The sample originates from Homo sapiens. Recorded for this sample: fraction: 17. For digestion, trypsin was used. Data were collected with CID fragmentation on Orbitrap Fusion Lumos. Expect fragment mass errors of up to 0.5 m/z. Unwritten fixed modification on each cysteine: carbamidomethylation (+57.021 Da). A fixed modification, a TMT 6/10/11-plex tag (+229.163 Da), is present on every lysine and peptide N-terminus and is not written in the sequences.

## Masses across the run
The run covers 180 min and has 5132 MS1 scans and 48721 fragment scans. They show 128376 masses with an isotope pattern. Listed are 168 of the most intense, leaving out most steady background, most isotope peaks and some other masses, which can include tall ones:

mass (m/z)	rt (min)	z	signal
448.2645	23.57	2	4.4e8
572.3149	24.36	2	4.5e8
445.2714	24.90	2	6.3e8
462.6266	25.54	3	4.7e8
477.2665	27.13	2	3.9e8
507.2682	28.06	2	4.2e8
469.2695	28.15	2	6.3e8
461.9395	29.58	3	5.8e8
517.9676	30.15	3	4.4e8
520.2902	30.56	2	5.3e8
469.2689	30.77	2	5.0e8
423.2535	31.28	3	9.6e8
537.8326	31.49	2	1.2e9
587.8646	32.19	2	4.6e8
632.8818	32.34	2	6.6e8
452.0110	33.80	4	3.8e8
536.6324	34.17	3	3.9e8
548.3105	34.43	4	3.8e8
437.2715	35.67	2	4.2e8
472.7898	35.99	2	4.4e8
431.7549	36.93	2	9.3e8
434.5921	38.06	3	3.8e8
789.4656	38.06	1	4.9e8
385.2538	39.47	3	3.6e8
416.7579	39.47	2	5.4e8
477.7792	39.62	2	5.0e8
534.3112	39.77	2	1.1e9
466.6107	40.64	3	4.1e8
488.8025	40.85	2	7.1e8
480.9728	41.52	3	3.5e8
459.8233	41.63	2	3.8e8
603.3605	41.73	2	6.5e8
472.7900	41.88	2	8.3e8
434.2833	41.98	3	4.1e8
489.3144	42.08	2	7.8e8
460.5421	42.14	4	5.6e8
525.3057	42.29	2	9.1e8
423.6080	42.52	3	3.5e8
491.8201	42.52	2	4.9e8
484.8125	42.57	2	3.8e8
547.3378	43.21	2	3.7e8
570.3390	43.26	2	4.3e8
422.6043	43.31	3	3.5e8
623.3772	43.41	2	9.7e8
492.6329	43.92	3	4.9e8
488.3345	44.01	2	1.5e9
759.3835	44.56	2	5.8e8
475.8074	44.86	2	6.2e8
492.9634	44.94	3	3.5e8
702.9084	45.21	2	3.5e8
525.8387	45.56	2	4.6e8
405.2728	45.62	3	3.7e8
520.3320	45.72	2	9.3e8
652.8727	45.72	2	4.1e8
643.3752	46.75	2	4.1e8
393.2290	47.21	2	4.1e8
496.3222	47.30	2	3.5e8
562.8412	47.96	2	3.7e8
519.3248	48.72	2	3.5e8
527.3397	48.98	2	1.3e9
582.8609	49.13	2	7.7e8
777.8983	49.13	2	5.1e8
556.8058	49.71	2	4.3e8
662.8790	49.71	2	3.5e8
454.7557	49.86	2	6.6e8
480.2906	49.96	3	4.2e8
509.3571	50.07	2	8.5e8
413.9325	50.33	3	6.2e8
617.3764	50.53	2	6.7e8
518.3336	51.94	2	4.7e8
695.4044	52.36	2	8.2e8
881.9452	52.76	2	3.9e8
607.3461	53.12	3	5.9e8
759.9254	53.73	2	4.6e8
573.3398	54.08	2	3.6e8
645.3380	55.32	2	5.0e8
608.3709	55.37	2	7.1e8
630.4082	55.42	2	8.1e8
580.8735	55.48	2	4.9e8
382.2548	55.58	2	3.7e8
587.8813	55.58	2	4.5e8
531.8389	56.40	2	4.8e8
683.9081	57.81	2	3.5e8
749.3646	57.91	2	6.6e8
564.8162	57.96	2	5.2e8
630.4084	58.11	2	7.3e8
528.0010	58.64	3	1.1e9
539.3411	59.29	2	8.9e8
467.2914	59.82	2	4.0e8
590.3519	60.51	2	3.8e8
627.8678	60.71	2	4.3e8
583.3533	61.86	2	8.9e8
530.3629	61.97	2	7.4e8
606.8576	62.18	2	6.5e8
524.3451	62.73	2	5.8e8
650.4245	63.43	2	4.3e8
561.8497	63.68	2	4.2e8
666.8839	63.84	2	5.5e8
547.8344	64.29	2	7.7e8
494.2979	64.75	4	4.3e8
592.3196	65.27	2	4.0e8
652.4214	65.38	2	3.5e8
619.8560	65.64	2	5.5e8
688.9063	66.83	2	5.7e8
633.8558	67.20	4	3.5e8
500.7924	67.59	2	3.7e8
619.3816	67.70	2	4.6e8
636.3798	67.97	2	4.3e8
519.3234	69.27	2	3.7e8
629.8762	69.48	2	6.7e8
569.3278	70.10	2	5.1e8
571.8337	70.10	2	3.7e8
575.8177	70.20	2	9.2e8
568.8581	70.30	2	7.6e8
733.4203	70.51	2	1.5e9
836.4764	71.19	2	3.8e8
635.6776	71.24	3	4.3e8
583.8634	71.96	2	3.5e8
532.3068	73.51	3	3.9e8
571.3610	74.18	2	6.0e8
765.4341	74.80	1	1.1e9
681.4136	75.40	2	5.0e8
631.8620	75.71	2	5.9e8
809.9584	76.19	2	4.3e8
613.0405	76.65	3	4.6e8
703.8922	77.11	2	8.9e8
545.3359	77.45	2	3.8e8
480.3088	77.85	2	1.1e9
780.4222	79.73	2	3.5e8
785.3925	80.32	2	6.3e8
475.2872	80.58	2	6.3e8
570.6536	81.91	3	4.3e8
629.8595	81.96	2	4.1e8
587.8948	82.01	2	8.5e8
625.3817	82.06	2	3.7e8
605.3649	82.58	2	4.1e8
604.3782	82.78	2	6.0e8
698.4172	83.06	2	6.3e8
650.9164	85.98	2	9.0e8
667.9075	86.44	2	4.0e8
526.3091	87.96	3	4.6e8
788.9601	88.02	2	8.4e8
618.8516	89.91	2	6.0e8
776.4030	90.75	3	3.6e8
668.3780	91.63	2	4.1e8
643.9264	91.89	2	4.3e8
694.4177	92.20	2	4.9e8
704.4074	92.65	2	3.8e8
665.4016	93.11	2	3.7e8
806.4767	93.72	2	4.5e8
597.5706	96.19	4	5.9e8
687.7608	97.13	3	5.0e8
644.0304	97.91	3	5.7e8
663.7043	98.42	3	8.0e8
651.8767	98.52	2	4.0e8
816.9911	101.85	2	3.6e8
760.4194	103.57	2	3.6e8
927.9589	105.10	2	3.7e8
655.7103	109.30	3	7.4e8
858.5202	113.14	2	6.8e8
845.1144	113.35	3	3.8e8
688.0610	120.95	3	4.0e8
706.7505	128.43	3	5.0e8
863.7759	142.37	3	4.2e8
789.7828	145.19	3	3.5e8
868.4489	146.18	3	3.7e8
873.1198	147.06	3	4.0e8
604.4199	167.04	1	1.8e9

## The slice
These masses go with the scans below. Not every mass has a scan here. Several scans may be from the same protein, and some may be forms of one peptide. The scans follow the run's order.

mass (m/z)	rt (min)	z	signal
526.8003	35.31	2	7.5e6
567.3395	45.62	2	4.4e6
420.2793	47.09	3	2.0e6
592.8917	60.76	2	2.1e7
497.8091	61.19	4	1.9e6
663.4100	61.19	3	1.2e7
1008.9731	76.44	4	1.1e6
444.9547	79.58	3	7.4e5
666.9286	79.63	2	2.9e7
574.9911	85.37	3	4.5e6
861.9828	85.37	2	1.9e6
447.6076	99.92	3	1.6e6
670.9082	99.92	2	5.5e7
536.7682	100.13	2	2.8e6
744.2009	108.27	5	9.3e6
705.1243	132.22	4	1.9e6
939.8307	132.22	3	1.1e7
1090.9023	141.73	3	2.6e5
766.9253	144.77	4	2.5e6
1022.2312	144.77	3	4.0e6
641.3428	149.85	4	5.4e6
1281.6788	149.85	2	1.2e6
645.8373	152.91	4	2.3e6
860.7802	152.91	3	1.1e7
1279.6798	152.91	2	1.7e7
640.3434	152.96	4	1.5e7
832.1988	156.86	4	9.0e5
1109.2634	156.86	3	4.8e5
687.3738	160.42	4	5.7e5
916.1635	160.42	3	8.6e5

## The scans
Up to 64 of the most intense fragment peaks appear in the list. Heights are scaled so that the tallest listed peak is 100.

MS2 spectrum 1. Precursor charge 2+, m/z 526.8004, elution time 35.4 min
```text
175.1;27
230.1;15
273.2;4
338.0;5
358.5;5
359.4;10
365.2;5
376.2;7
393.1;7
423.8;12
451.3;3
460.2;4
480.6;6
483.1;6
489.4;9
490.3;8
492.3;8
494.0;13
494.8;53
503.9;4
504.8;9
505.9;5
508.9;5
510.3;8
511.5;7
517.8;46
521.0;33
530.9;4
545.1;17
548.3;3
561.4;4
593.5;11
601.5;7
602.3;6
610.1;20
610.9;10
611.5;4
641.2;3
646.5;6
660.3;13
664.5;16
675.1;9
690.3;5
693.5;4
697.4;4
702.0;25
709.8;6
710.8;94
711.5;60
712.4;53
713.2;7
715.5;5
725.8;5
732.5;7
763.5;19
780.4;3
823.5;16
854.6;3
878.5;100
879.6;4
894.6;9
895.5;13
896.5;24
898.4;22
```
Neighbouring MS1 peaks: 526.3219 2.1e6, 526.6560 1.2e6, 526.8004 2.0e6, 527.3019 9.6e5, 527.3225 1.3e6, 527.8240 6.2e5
Sequences that fit:
1. YVTAVDR, very strong
Source protein: Protocadherin Fat 1 (FAT1, Q14517)
Fragment matches: 175.1 is y(1) | 273.2 is y(2)-17 | 365.2 is a(1) | 460.2 is y(4) | 492.3 is b(2) | 517.8 is p-18^2 | 561.4 is y(5) | 593.5 is b(3) | 646.5 is b(4)-18 | 660.3 is y(6) | 664.5 is b(4) | 763.5 is b(5) | 878.5 is b(6) | 879.6 is b(6) M+1

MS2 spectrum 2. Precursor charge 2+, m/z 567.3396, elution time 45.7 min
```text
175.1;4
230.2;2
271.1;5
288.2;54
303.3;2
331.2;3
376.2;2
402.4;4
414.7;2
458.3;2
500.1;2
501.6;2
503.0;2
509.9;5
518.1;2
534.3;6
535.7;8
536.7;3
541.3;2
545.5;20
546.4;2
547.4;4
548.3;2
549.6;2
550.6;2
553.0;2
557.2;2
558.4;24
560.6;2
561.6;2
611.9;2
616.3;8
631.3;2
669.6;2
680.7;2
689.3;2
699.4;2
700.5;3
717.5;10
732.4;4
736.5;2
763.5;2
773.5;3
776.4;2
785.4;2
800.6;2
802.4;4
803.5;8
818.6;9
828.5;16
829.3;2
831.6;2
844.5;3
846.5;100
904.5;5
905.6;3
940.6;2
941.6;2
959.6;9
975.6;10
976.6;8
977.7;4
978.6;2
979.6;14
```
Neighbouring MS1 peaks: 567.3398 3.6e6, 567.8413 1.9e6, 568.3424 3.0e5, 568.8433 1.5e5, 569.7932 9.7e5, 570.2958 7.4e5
Sequences that fit:
1. TATITEIR, very strong
Source protein: Polyribonucleotide nucleotidyltransferase 1, mitochondrial (PNPT1, Q8TCS8)
Fragment matches: 175.1 is y(1) | 271.1 is y(2)-17 | 288.2 is y(2) | 303.3 is a(1) | 331.2 is b(1) | 558.4 is p-18^2 | 616.3 is b(4) | 631.3 is y(5) | 699.4 is b(5)-18 | 717.5 is b(5) | 732.4 is y(6) | 803.5 is y(7) | 818.6 is a(6) | 828.5 is b(6)-18 | 829.3 is b(6)-18 M+1 | 846.5 is b(6) | 941.6 is b(7)-18 | 959.6 is b(7)

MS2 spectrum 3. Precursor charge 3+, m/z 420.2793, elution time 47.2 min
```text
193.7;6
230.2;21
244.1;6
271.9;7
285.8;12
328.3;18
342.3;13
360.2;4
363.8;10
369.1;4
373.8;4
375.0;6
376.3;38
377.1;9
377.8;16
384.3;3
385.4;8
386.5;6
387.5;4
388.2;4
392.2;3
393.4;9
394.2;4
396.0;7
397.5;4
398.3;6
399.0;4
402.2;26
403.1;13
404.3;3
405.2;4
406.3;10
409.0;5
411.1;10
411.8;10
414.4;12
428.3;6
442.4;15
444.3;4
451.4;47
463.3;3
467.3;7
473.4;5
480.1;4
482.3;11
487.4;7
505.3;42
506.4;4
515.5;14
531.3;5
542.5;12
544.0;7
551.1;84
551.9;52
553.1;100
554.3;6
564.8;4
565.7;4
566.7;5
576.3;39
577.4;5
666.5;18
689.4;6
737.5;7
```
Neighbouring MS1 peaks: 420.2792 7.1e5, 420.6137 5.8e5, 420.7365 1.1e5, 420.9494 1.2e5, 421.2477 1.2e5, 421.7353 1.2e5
Sequences that fit:
1. RLALAEK, very strong
Source protein: Protein phosphatase 1 regulatory subunit 21 (PPP1R21, Q6ZMI0)
Fragment matches: 285.8 is b(3)^2 | 342.3 is b(4)^2 | 376.3 is y(1) | 377.1 is y(1) M+1 | 377.8 is b(5)^2 | 414.4 is p-18^3 | 442.4 is b(6)^2 | 482.3 is b(2)-17 | 505.3 is y(2) | 506.4 is y(2) M+1 | 542.5 is a(3) | 576.3 is y(3) | 577.4 is y(3) M+1 | 689.4 is y(4)

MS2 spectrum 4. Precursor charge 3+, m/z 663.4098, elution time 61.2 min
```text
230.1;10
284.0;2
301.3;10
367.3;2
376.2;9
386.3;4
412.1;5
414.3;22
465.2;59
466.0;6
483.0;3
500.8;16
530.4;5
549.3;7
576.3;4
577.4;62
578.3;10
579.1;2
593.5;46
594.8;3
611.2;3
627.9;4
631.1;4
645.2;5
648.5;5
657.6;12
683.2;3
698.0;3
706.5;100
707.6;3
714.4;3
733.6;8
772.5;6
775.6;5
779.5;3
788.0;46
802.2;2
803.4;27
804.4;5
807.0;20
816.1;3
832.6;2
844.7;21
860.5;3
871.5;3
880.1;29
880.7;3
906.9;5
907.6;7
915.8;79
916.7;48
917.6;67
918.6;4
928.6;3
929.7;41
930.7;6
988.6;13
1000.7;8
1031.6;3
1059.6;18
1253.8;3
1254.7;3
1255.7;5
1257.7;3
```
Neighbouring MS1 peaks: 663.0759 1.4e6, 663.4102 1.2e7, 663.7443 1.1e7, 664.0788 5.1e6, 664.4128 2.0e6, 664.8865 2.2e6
Sequences that fit:
1. ALYPEGQAPVKK, very strong
Source protein: Transgelin-2 (TAGLN2, P37802)
Fragment matches: 301.3 is b(1) | 367.3 is y(2)^2 | 376.2 is y(1) | 386.3 is a(2) | 414.3 is b(2) | 465.2 is y(4)^2 | 500.8 is y(5)^2 | 530.4 is b(8)^2 | 549.3 is a(3) | 577.4 is b(3) | 578.3 is b(3) M+1 | 593.5 is y(7)^2 | 657.6 is p-18^3 | 706.5 is y(9)^2 | 733.6 is y(2) | 788.0 is y(10)^2 | 803.4 is b(5) | 804.4 is b(5) M+1 | 807.0 is b(11)^2 | 832.6 is y(3) | 844.7 is y(11)^2 | 860.5 is b(6) | 929.7 is y(4) | 930.7 is y(4) M+1 | 988.6 is b(7) | 1000.7 is y(5) | 1059.6 is b(8) | 1255.7 is b(10)

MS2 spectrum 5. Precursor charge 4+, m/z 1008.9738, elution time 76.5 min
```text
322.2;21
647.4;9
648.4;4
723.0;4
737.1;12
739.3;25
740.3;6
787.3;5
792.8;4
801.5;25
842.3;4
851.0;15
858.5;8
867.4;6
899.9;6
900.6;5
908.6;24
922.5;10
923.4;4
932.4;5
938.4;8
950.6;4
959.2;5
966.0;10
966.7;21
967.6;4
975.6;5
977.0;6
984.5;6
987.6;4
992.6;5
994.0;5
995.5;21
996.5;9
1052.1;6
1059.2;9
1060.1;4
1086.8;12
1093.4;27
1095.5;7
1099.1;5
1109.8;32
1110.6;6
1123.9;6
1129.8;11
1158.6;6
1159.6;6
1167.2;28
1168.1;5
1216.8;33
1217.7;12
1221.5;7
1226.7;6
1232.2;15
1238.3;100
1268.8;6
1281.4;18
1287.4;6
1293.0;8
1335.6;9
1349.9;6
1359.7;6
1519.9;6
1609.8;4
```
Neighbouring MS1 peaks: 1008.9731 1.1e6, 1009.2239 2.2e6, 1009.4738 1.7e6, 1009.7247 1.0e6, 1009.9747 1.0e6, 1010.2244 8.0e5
Sequences that fit:
1. YCADQQPENHEVDTSVSGAGCTTYKEPLDFR, very strong
Source protein: RAB7A-interacting MON1-CCZ1 complex subunit 1 (RIMOC1, A6NDU8)
Fragment matches: 322.2 is y(2) | 647.4 is y(5) | 648.4 is y(5) M+1 | 737.1 is b(10)^2 | 739.3 is b(4) | 740.3 is b(4) M+1 | 801.5 is b(11)^2 | 851.0 is b(12)^2 | 858.5 is y(12)^2 | 867.4 is b(5) | 908.6 is b(13)^2 | 922.5 is y(14)^2 | 938.4 is y(23)^3 | 959.2 is b(14)^2 | 966.0 is y(15)^2 | 995.5 is b(6) | 996.5 is b(6) M+1 | 1052.1 is b(16)^2 | 1059.2 is y(17)^2 | 1086.8 is b(25)^3 or b(17)-18^2 | 1095.5 is b(17)^2 | 1109.8 is y(18)^2 | 1129.8 is b(26)^3 | 1159.6 is b(19)^2 | 1167.2 is y(19)^2 | 1216.8 is y(20)^2 | 1221.5 is b(8) | 1238.3 is b(29)^3 | 1281.4 is y(21)^2 | 1335.6 is b(9) | 1349.9 is y(22)^2 | 1519.9 is y(25)^2

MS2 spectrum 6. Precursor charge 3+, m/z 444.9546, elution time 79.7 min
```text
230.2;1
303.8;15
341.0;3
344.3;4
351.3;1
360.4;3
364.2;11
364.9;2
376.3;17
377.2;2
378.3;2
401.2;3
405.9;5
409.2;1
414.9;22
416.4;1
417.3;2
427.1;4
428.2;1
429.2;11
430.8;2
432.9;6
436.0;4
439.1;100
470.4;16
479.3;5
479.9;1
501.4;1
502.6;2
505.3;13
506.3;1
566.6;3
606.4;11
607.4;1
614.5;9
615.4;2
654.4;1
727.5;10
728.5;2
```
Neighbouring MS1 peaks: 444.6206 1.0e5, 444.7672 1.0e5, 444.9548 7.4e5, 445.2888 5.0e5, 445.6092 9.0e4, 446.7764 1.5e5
Sequences that fit:
1. TVALLTEK, very strong
Source protein: Mitochondrial inner membrane m-AAA protease component AFG3L2 (AFG3L2, Q9Y4W6)
Fragment matches: 303.8 is y(3)^2 | 360.4 is y(4)^2 | 364.2 is b(5)^2 | 376.3 is y(1) | 377.2 is y(1) M+1 | 405.9 is b(6)-18^2 | 414.9 is b(6)^2 | 439.1 is p-18^3 | 470.4 is b(7)-18^2 | 479.3 is b(7)^2 | 505.3 is y(2) | 506.3 is y(2) M+1 | 606.4 is y(3) | 607.4 is y(3) M+1 | 614.5 is b(4) | 615.4 is b(4) M+1 | 727.5 is b(5) | 728.5 is b(5) M+1

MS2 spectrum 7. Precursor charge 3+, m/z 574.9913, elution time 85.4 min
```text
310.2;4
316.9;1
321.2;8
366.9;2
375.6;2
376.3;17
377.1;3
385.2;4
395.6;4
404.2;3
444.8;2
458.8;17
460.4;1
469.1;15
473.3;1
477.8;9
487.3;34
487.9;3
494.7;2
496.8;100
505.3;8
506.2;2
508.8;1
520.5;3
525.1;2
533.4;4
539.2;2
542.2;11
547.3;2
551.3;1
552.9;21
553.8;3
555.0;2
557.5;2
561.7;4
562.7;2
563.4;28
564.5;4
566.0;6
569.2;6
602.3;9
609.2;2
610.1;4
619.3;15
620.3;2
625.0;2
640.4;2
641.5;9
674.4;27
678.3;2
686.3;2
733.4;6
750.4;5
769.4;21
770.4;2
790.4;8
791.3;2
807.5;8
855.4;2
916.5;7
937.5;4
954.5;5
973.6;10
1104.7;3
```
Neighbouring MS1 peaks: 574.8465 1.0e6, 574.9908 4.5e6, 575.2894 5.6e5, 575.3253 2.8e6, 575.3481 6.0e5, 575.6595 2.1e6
Sequences that fit:
1. AQIVQFGMNEK, very strong
Source protein: Mitochondrial inner membrane m-AAA protease component AFG3L2 (AFG3L2, Q9Y4W6)
Fragment matches: 310.2 is y(3)^2 | 321.2 is b(4)^2 | 376.3 is y(1) | 377.1 is y(1) M+1 | 385.2 is b(5)^2 | 404.2 is y(5)^2 | 458.8 is b(6)^2 | 477.8 is y(6)^2 | 487.3 is b(7)^2 | 505.3 is y(2) | 506.2 is y(2) M+1 | 542.2 is y(7)^2 or b(3) | 552.9 is b(8)^2 | 602.3 is y(3)-17 | 619.3 is y(3) | 620.3 is y(3) M+1 | 641.5 is b(4) | 674.4 is b(10)^2 | 733.4 is y(4)-17 | 750.4 is y(4) | 769.4 is b(5) | 770.4 is b(5) M+1 | 790.4 is y(5)-17 | 791.3 is y(5)-17 M+1 | 807.5 is y(5) | 916.5 is b(6) | 937.5 is y(6)-17 | 954.5 is y(6) | 973.6 is b(7) | 1104.7 is b(8)

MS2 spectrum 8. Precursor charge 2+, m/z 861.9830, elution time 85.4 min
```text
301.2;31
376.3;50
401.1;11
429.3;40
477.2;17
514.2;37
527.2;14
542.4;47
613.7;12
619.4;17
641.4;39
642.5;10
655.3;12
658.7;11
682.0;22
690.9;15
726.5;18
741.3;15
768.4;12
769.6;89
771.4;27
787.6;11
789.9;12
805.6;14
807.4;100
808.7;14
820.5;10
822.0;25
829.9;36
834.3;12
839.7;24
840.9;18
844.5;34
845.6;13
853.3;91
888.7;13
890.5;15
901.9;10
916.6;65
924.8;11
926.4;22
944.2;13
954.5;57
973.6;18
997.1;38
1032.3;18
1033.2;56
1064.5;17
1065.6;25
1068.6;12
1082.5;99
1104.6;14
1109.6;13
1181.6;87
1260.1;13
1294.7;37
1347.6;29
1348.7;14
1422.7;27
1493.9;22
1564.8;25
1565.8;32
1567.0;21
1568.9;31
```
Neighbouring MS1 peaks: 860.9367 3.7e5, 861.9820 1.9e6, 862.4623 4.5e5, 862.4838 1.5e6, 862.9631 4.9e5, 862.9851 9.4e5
The same neutral mass as scan 7, at another charge and at about the same time. The peaks in common include scan 7's b(5), b(6), b(7), b(8), y(1), y(3), y(5) and y(6).
Sequences that fit:
1. AQIVQFGMNEK, very strong
Source protein: Mitochondrial inner membrane m-AAA protease component AFG3L2 (AFG3L2, Q9Y4W6)
Fragment matches: 301.2 is b(1) | 376.3 is y(1) | 401.1 is a(2) | 429.3 is b(2) | 514.2 is a(3) | 542.4 is b(3) | 619.4 is y(3) | 641.4 is b(4) | 642.5 is b(4) M+1 | 769.6 is b(5) | 807.4 is y(5) | 853.3 is p-18^2 | 916.6 is b(6) | 954.5 is y(6) | 973.6 is b(7) | 1064.5 is y(7)-18 | 1065.6 is y(7)-17 | 1082.5 is y(7) | 1104.6 is b(8) | 1181.6 is y(8) | 1294.7 is y(9) | 1347.6 is b(10) | 1348.7 is b(10) M+1 | 1422.7 is y(10)

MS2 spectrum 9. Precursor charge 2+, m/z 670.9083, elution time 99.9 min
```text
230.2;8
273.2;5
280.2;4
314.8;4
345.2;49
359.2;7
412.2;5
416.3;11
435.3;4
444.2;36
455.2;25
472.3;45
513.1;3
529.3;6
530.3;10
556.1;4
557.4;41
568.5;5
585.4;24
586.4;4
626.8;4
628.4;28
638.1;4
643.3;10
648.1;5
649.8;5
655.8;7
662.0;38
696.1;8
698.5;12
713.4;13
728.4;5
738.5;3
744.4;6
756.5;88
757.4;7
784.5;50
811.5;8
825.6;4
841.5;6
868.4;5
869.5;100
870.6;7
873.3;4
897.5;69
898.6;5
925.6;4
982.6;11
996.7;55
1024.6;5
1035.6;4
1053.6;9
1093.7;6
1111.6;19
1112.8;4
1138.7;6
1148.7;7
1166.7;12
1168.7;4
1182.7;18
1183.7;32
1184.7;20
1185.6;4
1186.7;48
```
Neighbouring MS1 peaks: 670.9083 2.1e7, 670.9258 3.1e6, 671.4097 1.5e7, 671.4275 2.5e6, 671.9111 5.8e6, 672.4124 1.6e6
Sequences that fit:
1. DVLAQLPSLR, very strong
Source protein: Trophoblast glycoprotein (TPBG, Q13641)
Fragment matches: 345.2 is b(1) | 416.3 is a(2) | 444.2 is b(2) | 455.2 is y(4)-17 | 472.3 is y(4) | 529.3 is a(3) | 557.4 is b(3) | 585.4 is y(5) | 586.4 is y(5) M+1 | 628.4 is b(4) | 662.0 is p-18^2 | 713.4 is y(6) | 728.4 is a(5) | 738.5 is b(5)-18 | 756.5 is b(5) | 757.4 is b(5) M+1 | 784.5 is y(7) | 841.5 is a(6) | 869.5 is b(6) | 870.6 is b(6) M+1 | 897.5 is y(8) | 898.6 is y(8) M+1 | 996.7 is y(9) | 1035.6 is b(8)-18 | 1053.6 is b(8) | 1138.7 is a(9) | 1148.7 is b(9)-18 | 1166.7 is b(9)

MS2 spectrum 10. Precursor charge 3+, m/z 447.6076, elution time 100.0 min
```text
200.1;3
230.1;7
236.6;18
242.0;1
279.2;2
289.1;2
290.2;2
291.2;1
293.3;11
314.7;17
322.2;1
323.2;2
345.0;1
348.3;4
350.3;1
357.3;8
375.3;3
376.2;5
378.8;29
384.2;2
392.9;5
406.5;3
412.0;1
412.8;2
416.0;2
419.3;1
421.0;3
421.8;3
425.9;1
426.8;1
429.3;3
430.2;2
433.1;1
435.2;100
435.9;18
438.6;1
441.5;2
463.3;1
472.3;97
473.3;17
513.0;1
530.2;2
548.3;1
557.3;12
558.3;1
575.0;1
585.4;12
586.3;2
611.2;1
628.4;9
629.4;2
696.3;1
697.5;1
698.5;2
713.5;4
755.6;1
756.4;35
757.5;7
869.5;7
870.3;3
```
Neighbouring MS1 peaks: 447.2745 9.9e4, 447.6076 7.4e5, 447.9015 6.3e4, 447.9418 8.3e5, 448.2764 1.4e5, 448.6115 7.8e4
Same neutral mass as scan 9, in a different charge state and at about the same time. Shared peaks include scan 9's b(3), b(4), b(5), b(6), y(4), y(5) and y(6).
Sequences that fit:
1. DVLAQLPSLR, very strong
Source protein: Trophoblast glycoprotein (TPBG, Q13641)
Fragment matches: 236.6 is y(4)^2 | 293.3 is y(5)^2 | 314.7 is b(4)^2 | 348.3 is y(6)-18^2 | 375.3 is y(3) | 378.8 is b(5)^2 | 392.9 is y(7)^2 | 435.2 is b(6)^2 | 472.3 is y(4) | 473.3 is y(4) M+1 | 557.3 is b(3) | 558.3 is b(3) M+1 | 585.4 is y(5) | 586.3 is y(5) M+1 | 628.4 is b(4) | 629.4 is b(4) M+1 | 713.5 is y(6) | 756.4 is b(5) | 757.5 is b(5) M+1 | 869.5 is b(6)

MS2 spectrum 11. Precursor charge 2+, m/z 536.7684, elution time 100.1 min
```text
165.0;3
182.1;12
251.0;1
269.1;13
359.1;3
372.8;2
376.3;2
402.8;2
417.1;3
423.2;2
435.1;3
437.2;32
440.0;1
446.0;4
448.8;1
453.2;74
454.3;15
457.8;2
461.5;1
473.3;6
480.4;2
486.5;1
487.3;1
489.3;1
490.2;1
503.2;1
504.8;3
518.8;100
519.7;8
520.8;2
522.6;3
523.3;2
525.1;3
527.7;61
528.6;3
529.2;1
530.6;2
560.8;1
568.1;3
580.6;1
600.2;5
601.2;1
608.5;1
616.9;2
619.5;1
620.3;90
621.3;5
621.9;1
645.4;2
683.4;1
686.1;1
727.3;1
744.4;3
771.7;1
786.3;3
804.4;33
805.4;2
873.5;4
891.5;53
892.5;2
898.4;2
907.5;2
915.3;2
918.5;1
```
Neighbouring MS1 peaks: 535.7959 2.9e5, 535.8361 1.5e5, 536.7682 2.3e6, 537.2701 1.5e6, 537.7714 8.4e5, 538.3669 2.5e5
Sequences that fit:
1. GWFPSSY, very strong
Source protein: BAR/IMD domain-containing adapter protein 2-like 1 (BAIAP2L1, Q9UHR4)
Fragment matches: 182.1 is y(1) | 269.1 is y(2) | 435.1 is y(4)-18 | 453.2 is y(4) | 454.3 is y(4) M+1 | 473.3 is b(2) | 527.7 is p-18^2 | 600.2 is y(5) | 601.2 is y(5) M+1 | 620.3 is b(3) | 621.3 is b(3) M+1 | 804.4 is b(5) | 805.4 is b(5) M+1 | 873.5 is b(6)-18 | 891.5 is b(6) | 892.5 is b(6) M+1

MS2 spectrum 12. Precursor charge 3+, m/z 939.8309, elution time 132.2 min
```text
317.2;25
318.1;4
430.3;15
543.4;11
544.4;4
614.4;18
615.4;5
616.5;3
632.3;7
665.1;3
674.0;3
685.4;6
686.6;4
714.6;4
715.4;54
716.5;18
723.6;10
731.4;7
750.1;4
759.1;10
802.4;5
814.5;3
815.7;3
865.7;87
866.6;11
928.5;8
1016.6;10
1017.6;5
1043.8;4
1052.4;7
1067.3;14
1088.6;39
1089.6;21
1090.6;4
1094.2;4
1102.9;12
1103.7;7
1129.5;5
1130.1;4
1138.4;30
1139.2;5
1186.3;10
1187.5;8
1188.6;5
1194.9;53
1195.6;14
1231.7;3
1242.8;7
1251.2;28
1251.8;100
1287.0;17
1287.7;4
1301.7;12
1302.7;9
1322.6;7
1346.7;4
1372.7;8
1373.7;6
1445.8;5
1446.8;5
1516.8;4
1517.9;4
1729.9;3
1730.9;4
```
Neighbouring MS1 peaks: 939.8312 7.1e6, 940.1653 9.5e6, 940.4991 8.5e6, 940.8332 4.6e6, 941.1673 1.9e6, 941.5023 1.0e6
Sequences that fit:
1. LASLTPGFSGADVANVCNEAALIAAR, very strong
Source protein: Mitochondrial inner membrane m-AAA protease component AFG3L2 (AFG3L2, Q9Y4W6)
Fragment matches: 317.2 is y(3) | 430.3 is y(4) | 543.4 is y(5) | 544.4 is y(5) M+1 | 614.4 is y(6) or b(4) | 685.4 is y(7) | 714.6 is b(13)-18^2 | 715.4 is b(5) | 716.5 is b(5) M+1 | 723.6 is b(13)^2 | 750.1 is b(14)-18^2 | 759.1 is b(14)^2 | 814.5 is y(8) | 865.7 is b(16)^2 | 928.5 is y(9) | 1016.6 is b(8) | 1017.6 is b(8) M+1 | 1067.3 is b(19)^2 | 1088.6 is y(10) | 1089.6 is y(10) M+1 | 1102.9 is y(22)^2 or b(20)^2 | 1103.7 is b(9) | 1138.4 is b(21)^2 | 1187.5 is y(11) | 1188.6 is y(11) M+1 | 1194.9 is b(22)^2 | 1231.7 is b(11) | 1251.2 is b(23)^2 | 1287.0 is b(24)^2 | 1301.7 is y(12) | 1302.7 is y(12) M+1 | 1346.7 is b(12) | 1372.7 is y(13) | 1373.7 is y(13) M+1 | 1445.8 is b(13) | 1446.8 is b(13) M+1 | 1516.8 is b(14) | 1517.9 is b(14) M+1 | 1729.9 is b(16) | 1730.9 is b(16) M+1

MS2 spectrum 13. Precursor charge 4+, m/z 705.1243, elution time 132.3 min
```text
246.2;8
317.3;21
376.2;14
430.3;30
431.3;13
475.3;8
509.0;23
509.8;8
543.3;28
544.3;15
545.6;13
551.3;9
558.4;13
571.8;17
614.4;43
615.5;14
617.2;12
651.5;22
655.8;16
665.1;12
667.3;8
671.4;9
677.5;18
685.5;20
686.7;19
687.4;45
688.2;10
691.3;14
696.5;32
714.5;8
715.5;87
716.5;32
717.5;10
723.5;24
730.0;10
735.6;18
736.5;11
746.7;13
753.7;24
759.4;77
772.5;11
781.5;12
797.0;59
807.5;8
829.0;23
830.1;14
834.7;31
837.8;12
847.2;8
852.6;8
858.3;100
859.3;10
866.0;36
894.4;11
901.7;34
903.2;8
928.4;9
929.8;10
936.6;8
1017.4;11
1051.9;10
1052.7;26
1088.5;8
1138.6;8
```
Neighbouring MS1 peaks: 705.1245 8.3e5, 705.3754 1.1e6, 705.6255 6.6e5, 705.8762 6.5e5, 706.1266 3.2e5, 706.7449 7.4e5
The same neutral mass as scan 12, in a different charge state and at about the same time. The peaks in common include that scan's b(13)^2, b(14)^2, y(3), y(4), y(5), y(7), y(9) and y(10).
Sequences that fit:
1. LASLTPGFSGADVANVCNEAALIAAR, very strong
Source protein: Mitochondrial inner membrane m-AAA protease component AFG3L2 (AFG3L2, Q9Y4W6)
Fragment matches: 246.2 is y(2) | 317.3 is y(3) | 430.3 is y(4) | 543.3 is y(5) | 614.4 is y(6) or b(4) | 651.5 is y(12)^2 | 685.5 is y(7) | 714.5 is b(13)-18^2 | 715.5 is b(5) | 716.5 is b(5) M+1 | 723.5 is b(13)^2 | 759.4 is b(14)^2 | 852.6 is b(7)-17 | 858.3 is y(17)^2 | 901.7 is y(18)^2 | 928.4 is y(9) | 936.6 is b(17)-18^2 | 1051.9 is y(21)^2 | 1088.5 is y(10)

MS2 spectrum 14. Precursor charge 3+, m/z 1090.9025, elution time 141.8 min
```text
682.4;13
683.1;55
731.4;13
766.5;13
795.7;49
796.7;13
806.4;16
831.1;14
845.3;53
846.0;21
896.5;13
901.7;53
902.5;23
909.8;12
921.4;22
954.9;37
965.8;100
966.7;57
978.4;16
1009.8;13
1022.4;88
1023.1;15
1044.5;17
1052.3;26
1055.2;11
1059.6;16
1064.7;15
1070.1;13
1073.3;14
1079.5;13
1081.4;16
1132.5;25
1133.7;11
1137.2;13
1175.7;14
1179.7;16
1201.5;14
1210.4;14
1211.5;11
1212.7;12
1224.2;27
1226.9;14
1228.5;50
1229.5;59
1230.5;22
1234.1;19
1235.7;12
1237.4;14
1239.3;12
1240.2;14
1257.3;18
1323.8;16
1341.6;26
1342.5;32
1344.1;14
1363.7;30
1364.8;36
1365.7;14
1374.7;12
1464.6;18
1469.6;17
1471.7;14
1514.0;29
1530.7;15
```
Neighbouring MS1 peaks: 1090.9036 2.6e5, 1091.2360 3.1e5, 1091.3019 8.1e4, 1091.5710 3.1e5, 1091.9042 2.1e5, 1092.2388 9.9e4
Sequences that fit:
1. KLQTGFTEPEVLQIFCDTCEAVAR, very strong
Source protein: BMP-2-inducible protein kinase (BMP2K, Q9NSY1)
Fragment matches: 682.4 is b(8)^2 or b(2)-18 | 795.7 is b(10)^2 | 806.4 is y(7) | 845.3 is b(11)^2 | 901.7 is b(12)^2 | 921.4 is y(8) | 954.9 is y(16)^2 | 965.8 is b(13)^2 | 1022.4 is b(14)^2 | 1081.4 is y(9) | 1133.7 is b(6) | 1175.7 is b(16)^2 | 1228.5 is y(10) | 1341.6 is y(11) | 1342.5 is y(23)^2 | 1363.7 is b(8) or b(19)^2 | 1469.6 is y(12)

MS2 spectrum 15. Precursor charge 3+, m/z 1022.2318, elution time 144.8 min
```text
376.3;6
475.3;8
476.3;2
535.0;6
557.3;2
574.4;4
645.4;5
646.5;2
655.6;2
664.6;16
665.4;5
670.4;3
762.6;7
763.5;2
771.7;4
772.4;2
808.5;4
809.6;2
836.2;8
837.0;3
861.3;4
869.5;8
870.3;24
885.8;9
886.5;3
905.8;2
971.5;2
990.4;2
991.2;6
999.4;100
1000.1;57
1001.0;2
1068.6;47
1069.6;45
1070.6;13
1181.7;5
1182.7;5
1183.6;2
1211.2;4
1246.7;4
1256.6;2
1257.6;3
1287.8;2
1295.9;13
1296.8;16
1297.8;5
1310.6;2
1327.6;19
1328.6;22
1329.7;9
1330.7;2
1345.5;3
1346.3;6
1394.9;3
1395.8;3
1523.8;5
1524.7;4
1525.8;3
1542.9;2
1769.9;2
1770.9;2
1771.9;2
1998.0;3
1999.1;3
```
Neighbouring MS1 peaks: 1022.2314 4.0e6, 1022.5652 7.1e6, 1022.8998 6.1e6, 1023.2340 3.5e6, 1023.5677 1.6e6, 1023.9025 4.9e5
Sequences that fit:
1. VIVEDQNDNAPVFVNLPYYAVVK, very strong
Source protein: Protocadherin Fat 1 (FAT1, Q14517)
Fragment matches: 376.3 is y(1) | 475.3 is y(2) | 476.3 is y(2) M+1 | 535.0 is y(7)^2 | 557.3 is y(3)-17 | 574.4 is y(3) | 645.4 is y(4) | 646.5 is y(4) M+1 | 664.6 is b(10)^2 | 670.4 is b(4) | 771.7 is y(11)^2 | 808.5 is y(5) | 809.6 is y(5) M+1 | 869.5 is y(13)^2 | 885.8 is b(14)^2 | 971.5 is y(6) | 999.4 is b(16)^2 | 1068.6 is y(7) | 1181.7 is y(8) | 1256.6 is b(9) | 1295.9 is b(21)^2 or y(9) | 1327.6 is b(10) | 1394.9 is y(10) | 1395.8 is y(10) M+1 | 1523.8 is b(12) | 1524.7 is b(12) M+1 | 1769.9 is b(14) | 1770.9 is b(14) M+1

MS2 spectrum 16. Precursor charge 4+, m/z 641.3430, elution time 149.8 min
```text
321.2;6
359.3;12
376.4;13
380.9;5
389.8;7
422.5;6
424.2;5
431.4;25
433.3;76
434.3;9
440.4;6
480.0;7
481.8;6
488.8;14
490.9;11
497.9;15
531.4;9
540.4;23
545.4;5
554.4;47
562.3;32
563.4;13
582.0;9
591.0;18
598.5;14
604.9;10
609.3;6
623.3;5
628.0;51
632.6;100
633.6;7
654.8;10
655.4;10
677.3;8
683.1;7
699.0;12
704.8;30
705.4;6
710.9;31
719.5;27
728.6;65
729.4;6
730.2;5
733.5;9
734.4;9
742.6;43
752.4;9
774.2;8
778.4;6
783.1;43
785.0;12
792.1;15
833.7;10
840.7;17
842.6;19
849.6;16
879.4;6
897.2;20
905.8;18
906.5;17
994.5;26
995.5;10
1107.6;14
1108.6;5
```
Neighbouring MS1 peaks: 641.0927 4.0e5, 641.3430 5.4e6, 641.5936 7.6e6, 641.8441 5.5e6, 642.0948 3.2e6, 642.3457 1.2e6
Sequences that fit:
1. YGINTTDIFQTVDLW(kyn)EGK, strong
Source protein: Transgelin-2 (TAGLN2, P37802)
Fragment matches: 359.3 is y(1)-17 | 376.4 is y(1) | 433.3 is y(2) | 434.3 is y(2) M+1 | 490.9 is y(6)^2 | 540.4 is y(7)^2 | 554.4 is b(8)^2 | 562.3 is y(3) | 591.0 is y(8)^2 | 628.0 is b(9)^2 | 654.8 is y(9)^2 | 677.3 is b(4) | 719.5 is y(10)-18^2 | 728.6 is y(10)^2 | 733.5 is b(11)-18^2 | 742.6 is b(11)^2 | 752.4 is y(4) | 778.4 is b(5) | 783.1 is b(12)-18^2 | 785.0 is y(11)^2 | 792.1 is b(12)^2 | 842.6 is y(12)^2 | 849.6 is b(13)^2 | 879.4 is b(6) | 897.2 is b(14)-18^2 | 994.5 is b(7) | 995.5 is b(7) M+1 | 1107.6 is b(8) | 1108.6 is b(8) M+1

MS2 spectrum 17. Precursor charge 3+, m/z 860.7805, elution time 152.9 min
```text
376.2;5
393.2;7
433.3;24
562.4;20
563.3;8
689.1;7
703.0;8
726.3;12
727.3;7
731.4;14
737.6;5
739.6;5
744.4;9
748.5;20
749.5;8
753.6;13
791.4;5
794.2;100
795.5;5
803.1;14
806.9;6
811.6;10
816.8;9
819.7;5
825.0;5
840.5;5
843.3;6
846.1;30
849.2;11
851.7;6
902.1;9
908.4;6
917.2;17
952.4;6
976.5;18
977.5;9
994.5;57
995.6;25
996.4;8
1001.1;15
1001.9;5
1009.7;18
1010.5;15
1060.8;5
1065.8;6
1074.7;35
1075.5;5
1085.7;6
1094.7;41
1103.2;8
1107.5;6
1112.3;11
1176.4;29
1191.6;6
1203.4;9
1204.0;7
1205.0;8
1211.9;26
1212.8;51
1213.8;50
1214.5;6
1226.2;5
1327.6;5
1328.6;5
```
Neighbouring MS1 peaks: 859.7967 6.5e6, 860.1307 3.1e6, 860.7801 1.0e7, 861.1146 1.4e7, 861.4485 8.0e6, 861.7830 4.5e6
Sequences that fit: no confident match

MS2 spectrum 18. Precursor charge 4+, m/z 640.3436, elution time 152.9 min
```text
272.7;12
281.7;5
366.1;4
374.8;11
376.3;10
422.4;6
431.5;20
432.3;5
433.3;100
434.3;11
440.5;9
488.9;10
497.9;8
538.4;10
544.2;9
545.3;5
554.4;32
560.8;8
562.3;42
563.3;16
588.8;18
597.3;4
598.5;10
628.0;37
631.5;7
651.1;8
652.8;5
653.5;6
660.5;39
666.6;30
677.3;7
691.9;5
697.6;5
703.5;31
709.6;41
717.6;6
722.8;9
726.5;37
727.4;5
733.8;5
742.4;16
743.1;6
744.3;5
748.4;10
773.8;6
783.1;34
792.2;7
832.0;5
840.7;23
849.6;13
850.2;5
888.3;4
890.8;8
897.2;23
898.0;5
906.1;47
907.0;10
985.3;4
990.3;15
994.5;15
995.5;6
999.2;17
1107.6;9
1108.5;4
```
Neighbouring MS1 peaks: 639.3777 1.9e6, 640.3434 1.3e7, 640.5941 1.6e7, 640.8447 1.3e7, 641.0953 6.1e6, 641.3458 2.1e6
Relative to scan 16, this peptide measures about 4.00 Da lighter. The peaks in common include scan 16's b(8)^2, b(9)^2, b(11)^2, b(12)^2, b(13)^2, y(1), y(2) and y(3). Moved by the same mass, divided by the ion's charge: scan 16's y(4) to 748.4, y(6)^2 to 488.9, y(7)^2 to 538.4, y(8)^2 to 588.8, y(9)^2 to 652.8.
Sequences that fit:
1. YGINTTDIFQTVDLWEGK, very strong
Source protein: Transgelin-2 (TAGLN2, P37802)
Fragment matches: 281.7 is y(3)^2 | 374.8 is y(4)^2 | 376.3 is y(1) | 431.5 is y(5)^2 | 433.3 is y(2) | 434.3 is y(2) M+1 | 440.5 is b(6)^2 | 488.9 is y(6)^2 | 497.9 is b(7)^2 | 538.4 is y(7)^2 | 544.2 is y(3)-18 | 554.4 is b(8)^2 | 562.3 is y(3) | 588.8 is y(8)^2 | 628.0 is b(9)^2 | 652.8 is y(9)^2 | 677.3 is b(4) | 691.9 is b(10)^2 | 726.5 is y(10)^2 | 742.4 is b(11)^2 | 748.4 is y(4) | 783.1 is y(11)^2 | 792.2 is b(12)^2 | 840.7 is y(12)^2 or b(13)-18^2 | 849.6 is b(13)^2 | 897.2 is b(14)-18^2 | 906.1 is b(14)^2 | 994.5 is b(7) | 995.5 is b(7) M+1 | 999.2 is b(15)^2 | 1107.6 is b(8) | 1108.5 is b(8) M+1

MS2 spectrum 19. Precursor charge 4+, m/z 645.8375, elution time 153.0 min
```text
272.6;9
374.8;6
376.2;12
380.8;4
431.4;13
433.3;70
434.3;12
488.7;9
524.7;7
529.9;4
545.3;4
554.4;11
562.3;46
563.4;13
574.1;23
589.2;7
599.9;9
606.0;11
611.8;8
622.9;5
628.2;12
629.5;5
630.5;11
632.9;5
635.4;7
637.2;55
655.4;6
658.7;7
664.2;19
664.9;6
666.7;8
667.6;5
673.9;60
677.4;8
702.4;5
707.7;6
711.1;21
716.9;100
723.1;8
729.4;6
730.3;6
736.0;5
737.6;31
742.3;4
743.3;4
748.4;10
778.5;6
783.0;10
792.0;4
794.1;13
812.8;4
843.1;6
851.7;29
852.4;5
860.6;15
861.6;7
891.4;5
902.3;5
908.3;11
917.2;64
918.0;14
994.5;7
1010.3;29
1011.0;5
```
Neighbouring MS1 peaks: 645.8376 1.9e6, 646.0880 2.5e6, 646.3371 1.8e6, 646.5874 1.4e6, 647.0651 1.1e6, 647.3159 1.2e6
Against scan 18, the neutral mass is about 21.98 Da heavier. The peaks in common include that scan's b(9)^2, b(12)^2, y(1), y(2), y(3), y(4), y(4)^2 and y(5)^2. Moved by the same mass, divided by the ion's charge: that scan's b(13)^2 to 860.6, b(14)^2 to 917.2, b(15)^2 to 1010.3, y(8)^2 to 599.9, y(9)^2 to 664.2.
Sequences that fit:
1. YGINTTDIFQTVDLWEGK plus a sodium ion in place of a proton (+21.982 Da), site not determined, strong
Source protein: Transgelin-2 (TAGLN2, P37802)
Fragment matches: 374.8 is y(4)^2 | 376.2 is y(1) | 431.4 is y(5)^2 | 433.3 is y(2) | 434.3 is y(2) M+1 | 554.4 is b(8)^2 | 562.3 is y(3) | 599.9 is y(8)^2 | 628.2 is b(9)^2 | 664.2 is y(9)^2 | 677.4 is b(4) | 737.6 is y(10)^2 | 748.4 is y(4) | 778.5 is b(5) | 783.0 is b(12)-18^2 | 792.0 is b(12)^2 | 794.1 is y(11)^2 | 851.7 is y(12)^2 or b(13)-18^2 | 860.6 is b(13)^2 | 917.2 is b(14)^2 | 994.5 is b(7) | 1010.3 is b(15)^2

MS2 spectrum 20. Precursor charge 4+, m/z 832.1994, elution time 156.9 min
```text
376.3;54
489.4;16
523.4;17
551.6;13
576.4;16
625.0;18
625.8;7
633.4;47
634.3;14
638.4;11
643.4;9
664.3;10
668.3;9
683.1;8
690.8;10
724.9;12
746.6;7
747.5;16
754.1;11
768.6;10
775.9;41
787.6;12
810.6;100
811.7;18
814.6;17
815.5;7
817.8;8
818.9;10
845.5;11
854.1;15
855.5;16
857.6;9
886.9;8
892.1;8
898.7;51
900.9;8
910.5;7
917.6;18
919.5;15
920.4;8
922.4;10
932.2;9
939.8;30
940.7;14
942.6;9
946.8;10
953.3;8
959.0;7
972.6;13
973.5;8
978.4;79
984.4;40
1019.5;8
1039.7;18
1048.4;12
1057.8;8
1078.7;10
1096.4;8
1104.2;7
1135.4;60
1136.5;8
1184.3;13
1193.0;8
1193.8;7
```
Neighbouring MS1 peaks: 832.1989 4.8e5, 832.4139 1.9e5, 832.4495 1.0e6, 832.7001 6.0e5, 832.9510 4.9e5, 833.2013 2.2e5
Sequences that fit:
1. NAEVLYSIESGNIGNSFMIDPVLGSIK, very strong
Source protein: Protocadherin Fat 1 (FAT1, Q14517)
Fragment matches: 376.3 is y(1) | 489.4 is y(2) | 576.4 is y(3) | 633.4 is y(4) | 634.3 is y(4) M+1 | 643.4 is b(4) | 746.6 is y(5) | 768.6 is y(12)^2 | 810.6 is b(13)^2 | 845.5 is y(6) | 854.1 is y(14)^2 | 886.9 is b(15)-18^2 | 910.5 is y(15)^2 | 919.5 is b(6) | 920.4 is b(6) M+1 | 939.8 is b(16)^2 | 942.6 is y(7) | 1039.7 is y(18)^2 or y(8)-18 | 1057.8 is y(8) | 1078.7 is b(18)^2 | 1104.2 is y(19)^2 | 1135.4 is b(19)^2

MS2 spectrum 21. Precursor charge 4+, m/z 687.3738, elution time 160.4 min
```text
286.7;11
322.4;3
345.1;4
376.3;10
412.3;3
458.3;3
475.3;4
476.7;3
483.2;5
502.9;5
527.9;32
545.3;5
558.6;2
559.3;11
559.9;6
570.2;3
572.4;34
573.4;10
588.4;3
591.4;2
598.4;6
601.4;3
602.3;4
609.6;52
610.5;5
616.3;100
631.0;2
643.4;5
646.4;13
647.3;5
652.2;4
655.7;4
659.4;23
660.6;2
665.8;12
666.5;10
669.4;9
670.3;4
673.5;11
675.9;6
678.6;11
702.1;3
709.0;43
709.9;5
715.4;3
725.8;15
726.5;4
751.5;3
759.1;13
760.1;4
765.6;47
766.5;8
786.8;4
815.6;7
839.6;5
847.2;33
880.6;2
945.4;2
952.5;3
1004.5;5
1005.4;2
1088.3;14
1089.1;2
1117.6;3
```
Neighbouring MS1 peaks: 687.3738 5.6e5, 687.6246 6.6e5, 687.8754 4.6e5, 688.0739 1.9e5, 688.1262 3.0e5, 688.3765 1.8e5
Sequences that fit:
1. DGTVLCELIN(deam)ALYPEGQAPVK, strong
Source protein: Transgelin-2 (TAGLN2, P37802)
Fragment matches: 286.7 is y(3)^2 | 345.1 is b(1) | 376.3 is y(1) | 458.3 is y(2)-17 | 527.9 is y(8)^2 | 559.3 is b(8)^2 | 572.4 is y(3) | 573.4 is y(3) M+1 | 602.3 is b(4) | 609.6 is y(9)^2 | 643.4 is y(4) | 665.8 is y(10)^2 | 673.5 is b(10)^2 | 709.0 is b(11)^2 | 715.4 is b(5) | 759.1 is y(12)^2 | 765.6 is b(12)^2 | 815.6 is y(13)^2 | 847.2 is b(13)^2 | 1004.5 is b(7) | 1005.4 is b(7) M+1 | 1088.3 is b(18)^2 | 1117.6 is b(8)

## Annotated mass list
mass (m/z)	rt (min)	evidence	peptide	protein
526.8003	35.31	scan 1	YVTAVDR	FAT1
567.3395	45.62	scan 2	TATITEIR	PNPT1
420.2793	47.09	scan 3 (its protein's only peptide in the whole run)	RLALAEK	PPP1R21 (rests on one peptide)
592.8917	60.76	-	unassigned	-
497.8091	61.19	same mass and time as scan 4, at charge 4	ALYPEGQAPVKK	TAGLN2
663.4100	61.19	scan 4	ALYPEGQAPVKK	TAGLN2
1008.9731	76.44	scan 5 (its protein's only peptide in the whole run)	YCADQQPENHEVDTSVSGAGCTTYKEPLDFR	RIMOC1 (rests on one peptide)
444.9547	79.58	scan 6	TVALLTEK	AFG3L2
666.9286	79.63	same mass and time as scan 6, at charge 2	TVALLTEK	AFG3L2
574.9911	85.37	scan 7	AQIVQFGMNEK	AFG3L2
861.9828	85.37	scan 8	AQIVQFGMNEK	AFG3L2
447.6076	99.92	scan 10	DVLAQLPSLR	TPBG
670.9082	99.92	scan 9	DVLAQLPSLR	TPBG
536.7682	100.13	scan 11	GWFPSSY	BAIAP2L1
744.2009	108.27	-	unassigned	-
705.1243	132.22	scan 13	LASLTPGFSGADVANVCNEAALIAAR	AFG3L2
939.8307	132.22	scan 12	LASLTPGFSGADVANVCNEAALIAAR	AFG3L2
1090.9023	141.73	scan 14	KLQTGFTEPEVLQIFCDTCEAVAR	BMP2K
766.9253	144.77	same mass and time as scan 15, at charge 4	VIVEDQNDNAPVFVNLPYYAVVK	FAT1
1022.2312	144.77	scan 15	VIVEDQNDNAPVFVNLPYYAVVK	FAT1
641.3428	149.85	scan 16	YGINTTDIFQTVDLW(kyn)EGK	TAGLN2
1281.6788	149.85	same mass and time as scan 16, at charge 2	YGINTTDIFQTVDLW(kyn)EGK	TAGLN2
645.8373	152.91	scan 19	YGINTTDIFQTVDLWEGK plus a sodium ion in place of a proton (+21.982 Da), site not determined	TAGLN2
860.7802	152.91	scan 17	unassigned	-
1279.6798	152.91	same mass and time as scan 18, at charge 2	YGINTTDIFQTVDLWEGK	TAGLN2
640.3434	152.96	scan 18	YGINTTDIFQTVDLWEGK	TAGLN2
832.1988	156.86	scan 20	NAEVLYSIESGNIGNSFMIDPVLGSIK	FAT1
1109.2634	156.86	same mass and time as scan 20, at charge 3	NAEVLYSIESGNIGNSFMIDPVLGSIK	FAT1
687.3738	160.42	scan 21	DGTVLCELIN(deam)ALYPEGQAPVK	TAGLN2
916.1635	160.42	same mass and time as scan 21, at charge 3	DGTVLCELIN(deam)ALYPEGQAPVK	TAGLN2

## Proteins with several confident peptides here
- Scans 1, 15 and 20: 3 peptides of Protocadherin Fat 1 (FAT1, Q14517). These scans cover residues 1594-1620, 2069-2091 and 2102-2108 of its 4588 residues.
- Scans 4, 16, 18, 19 and 21: 3 peptides of Transgelin-2 (TAGLN2, P37802). These scans cover residues 58-79 and 103-120 of its 199 residues.
- Scans 6, 7, 8, 12 and 13: 3 peptides of Mitochondrial inner membrane m-AAA protease component AFG3L2 (AFG3L2, Q9Y4W6). These scans cover residues 509-534, 659-669 and 712-719 of its 797 residues.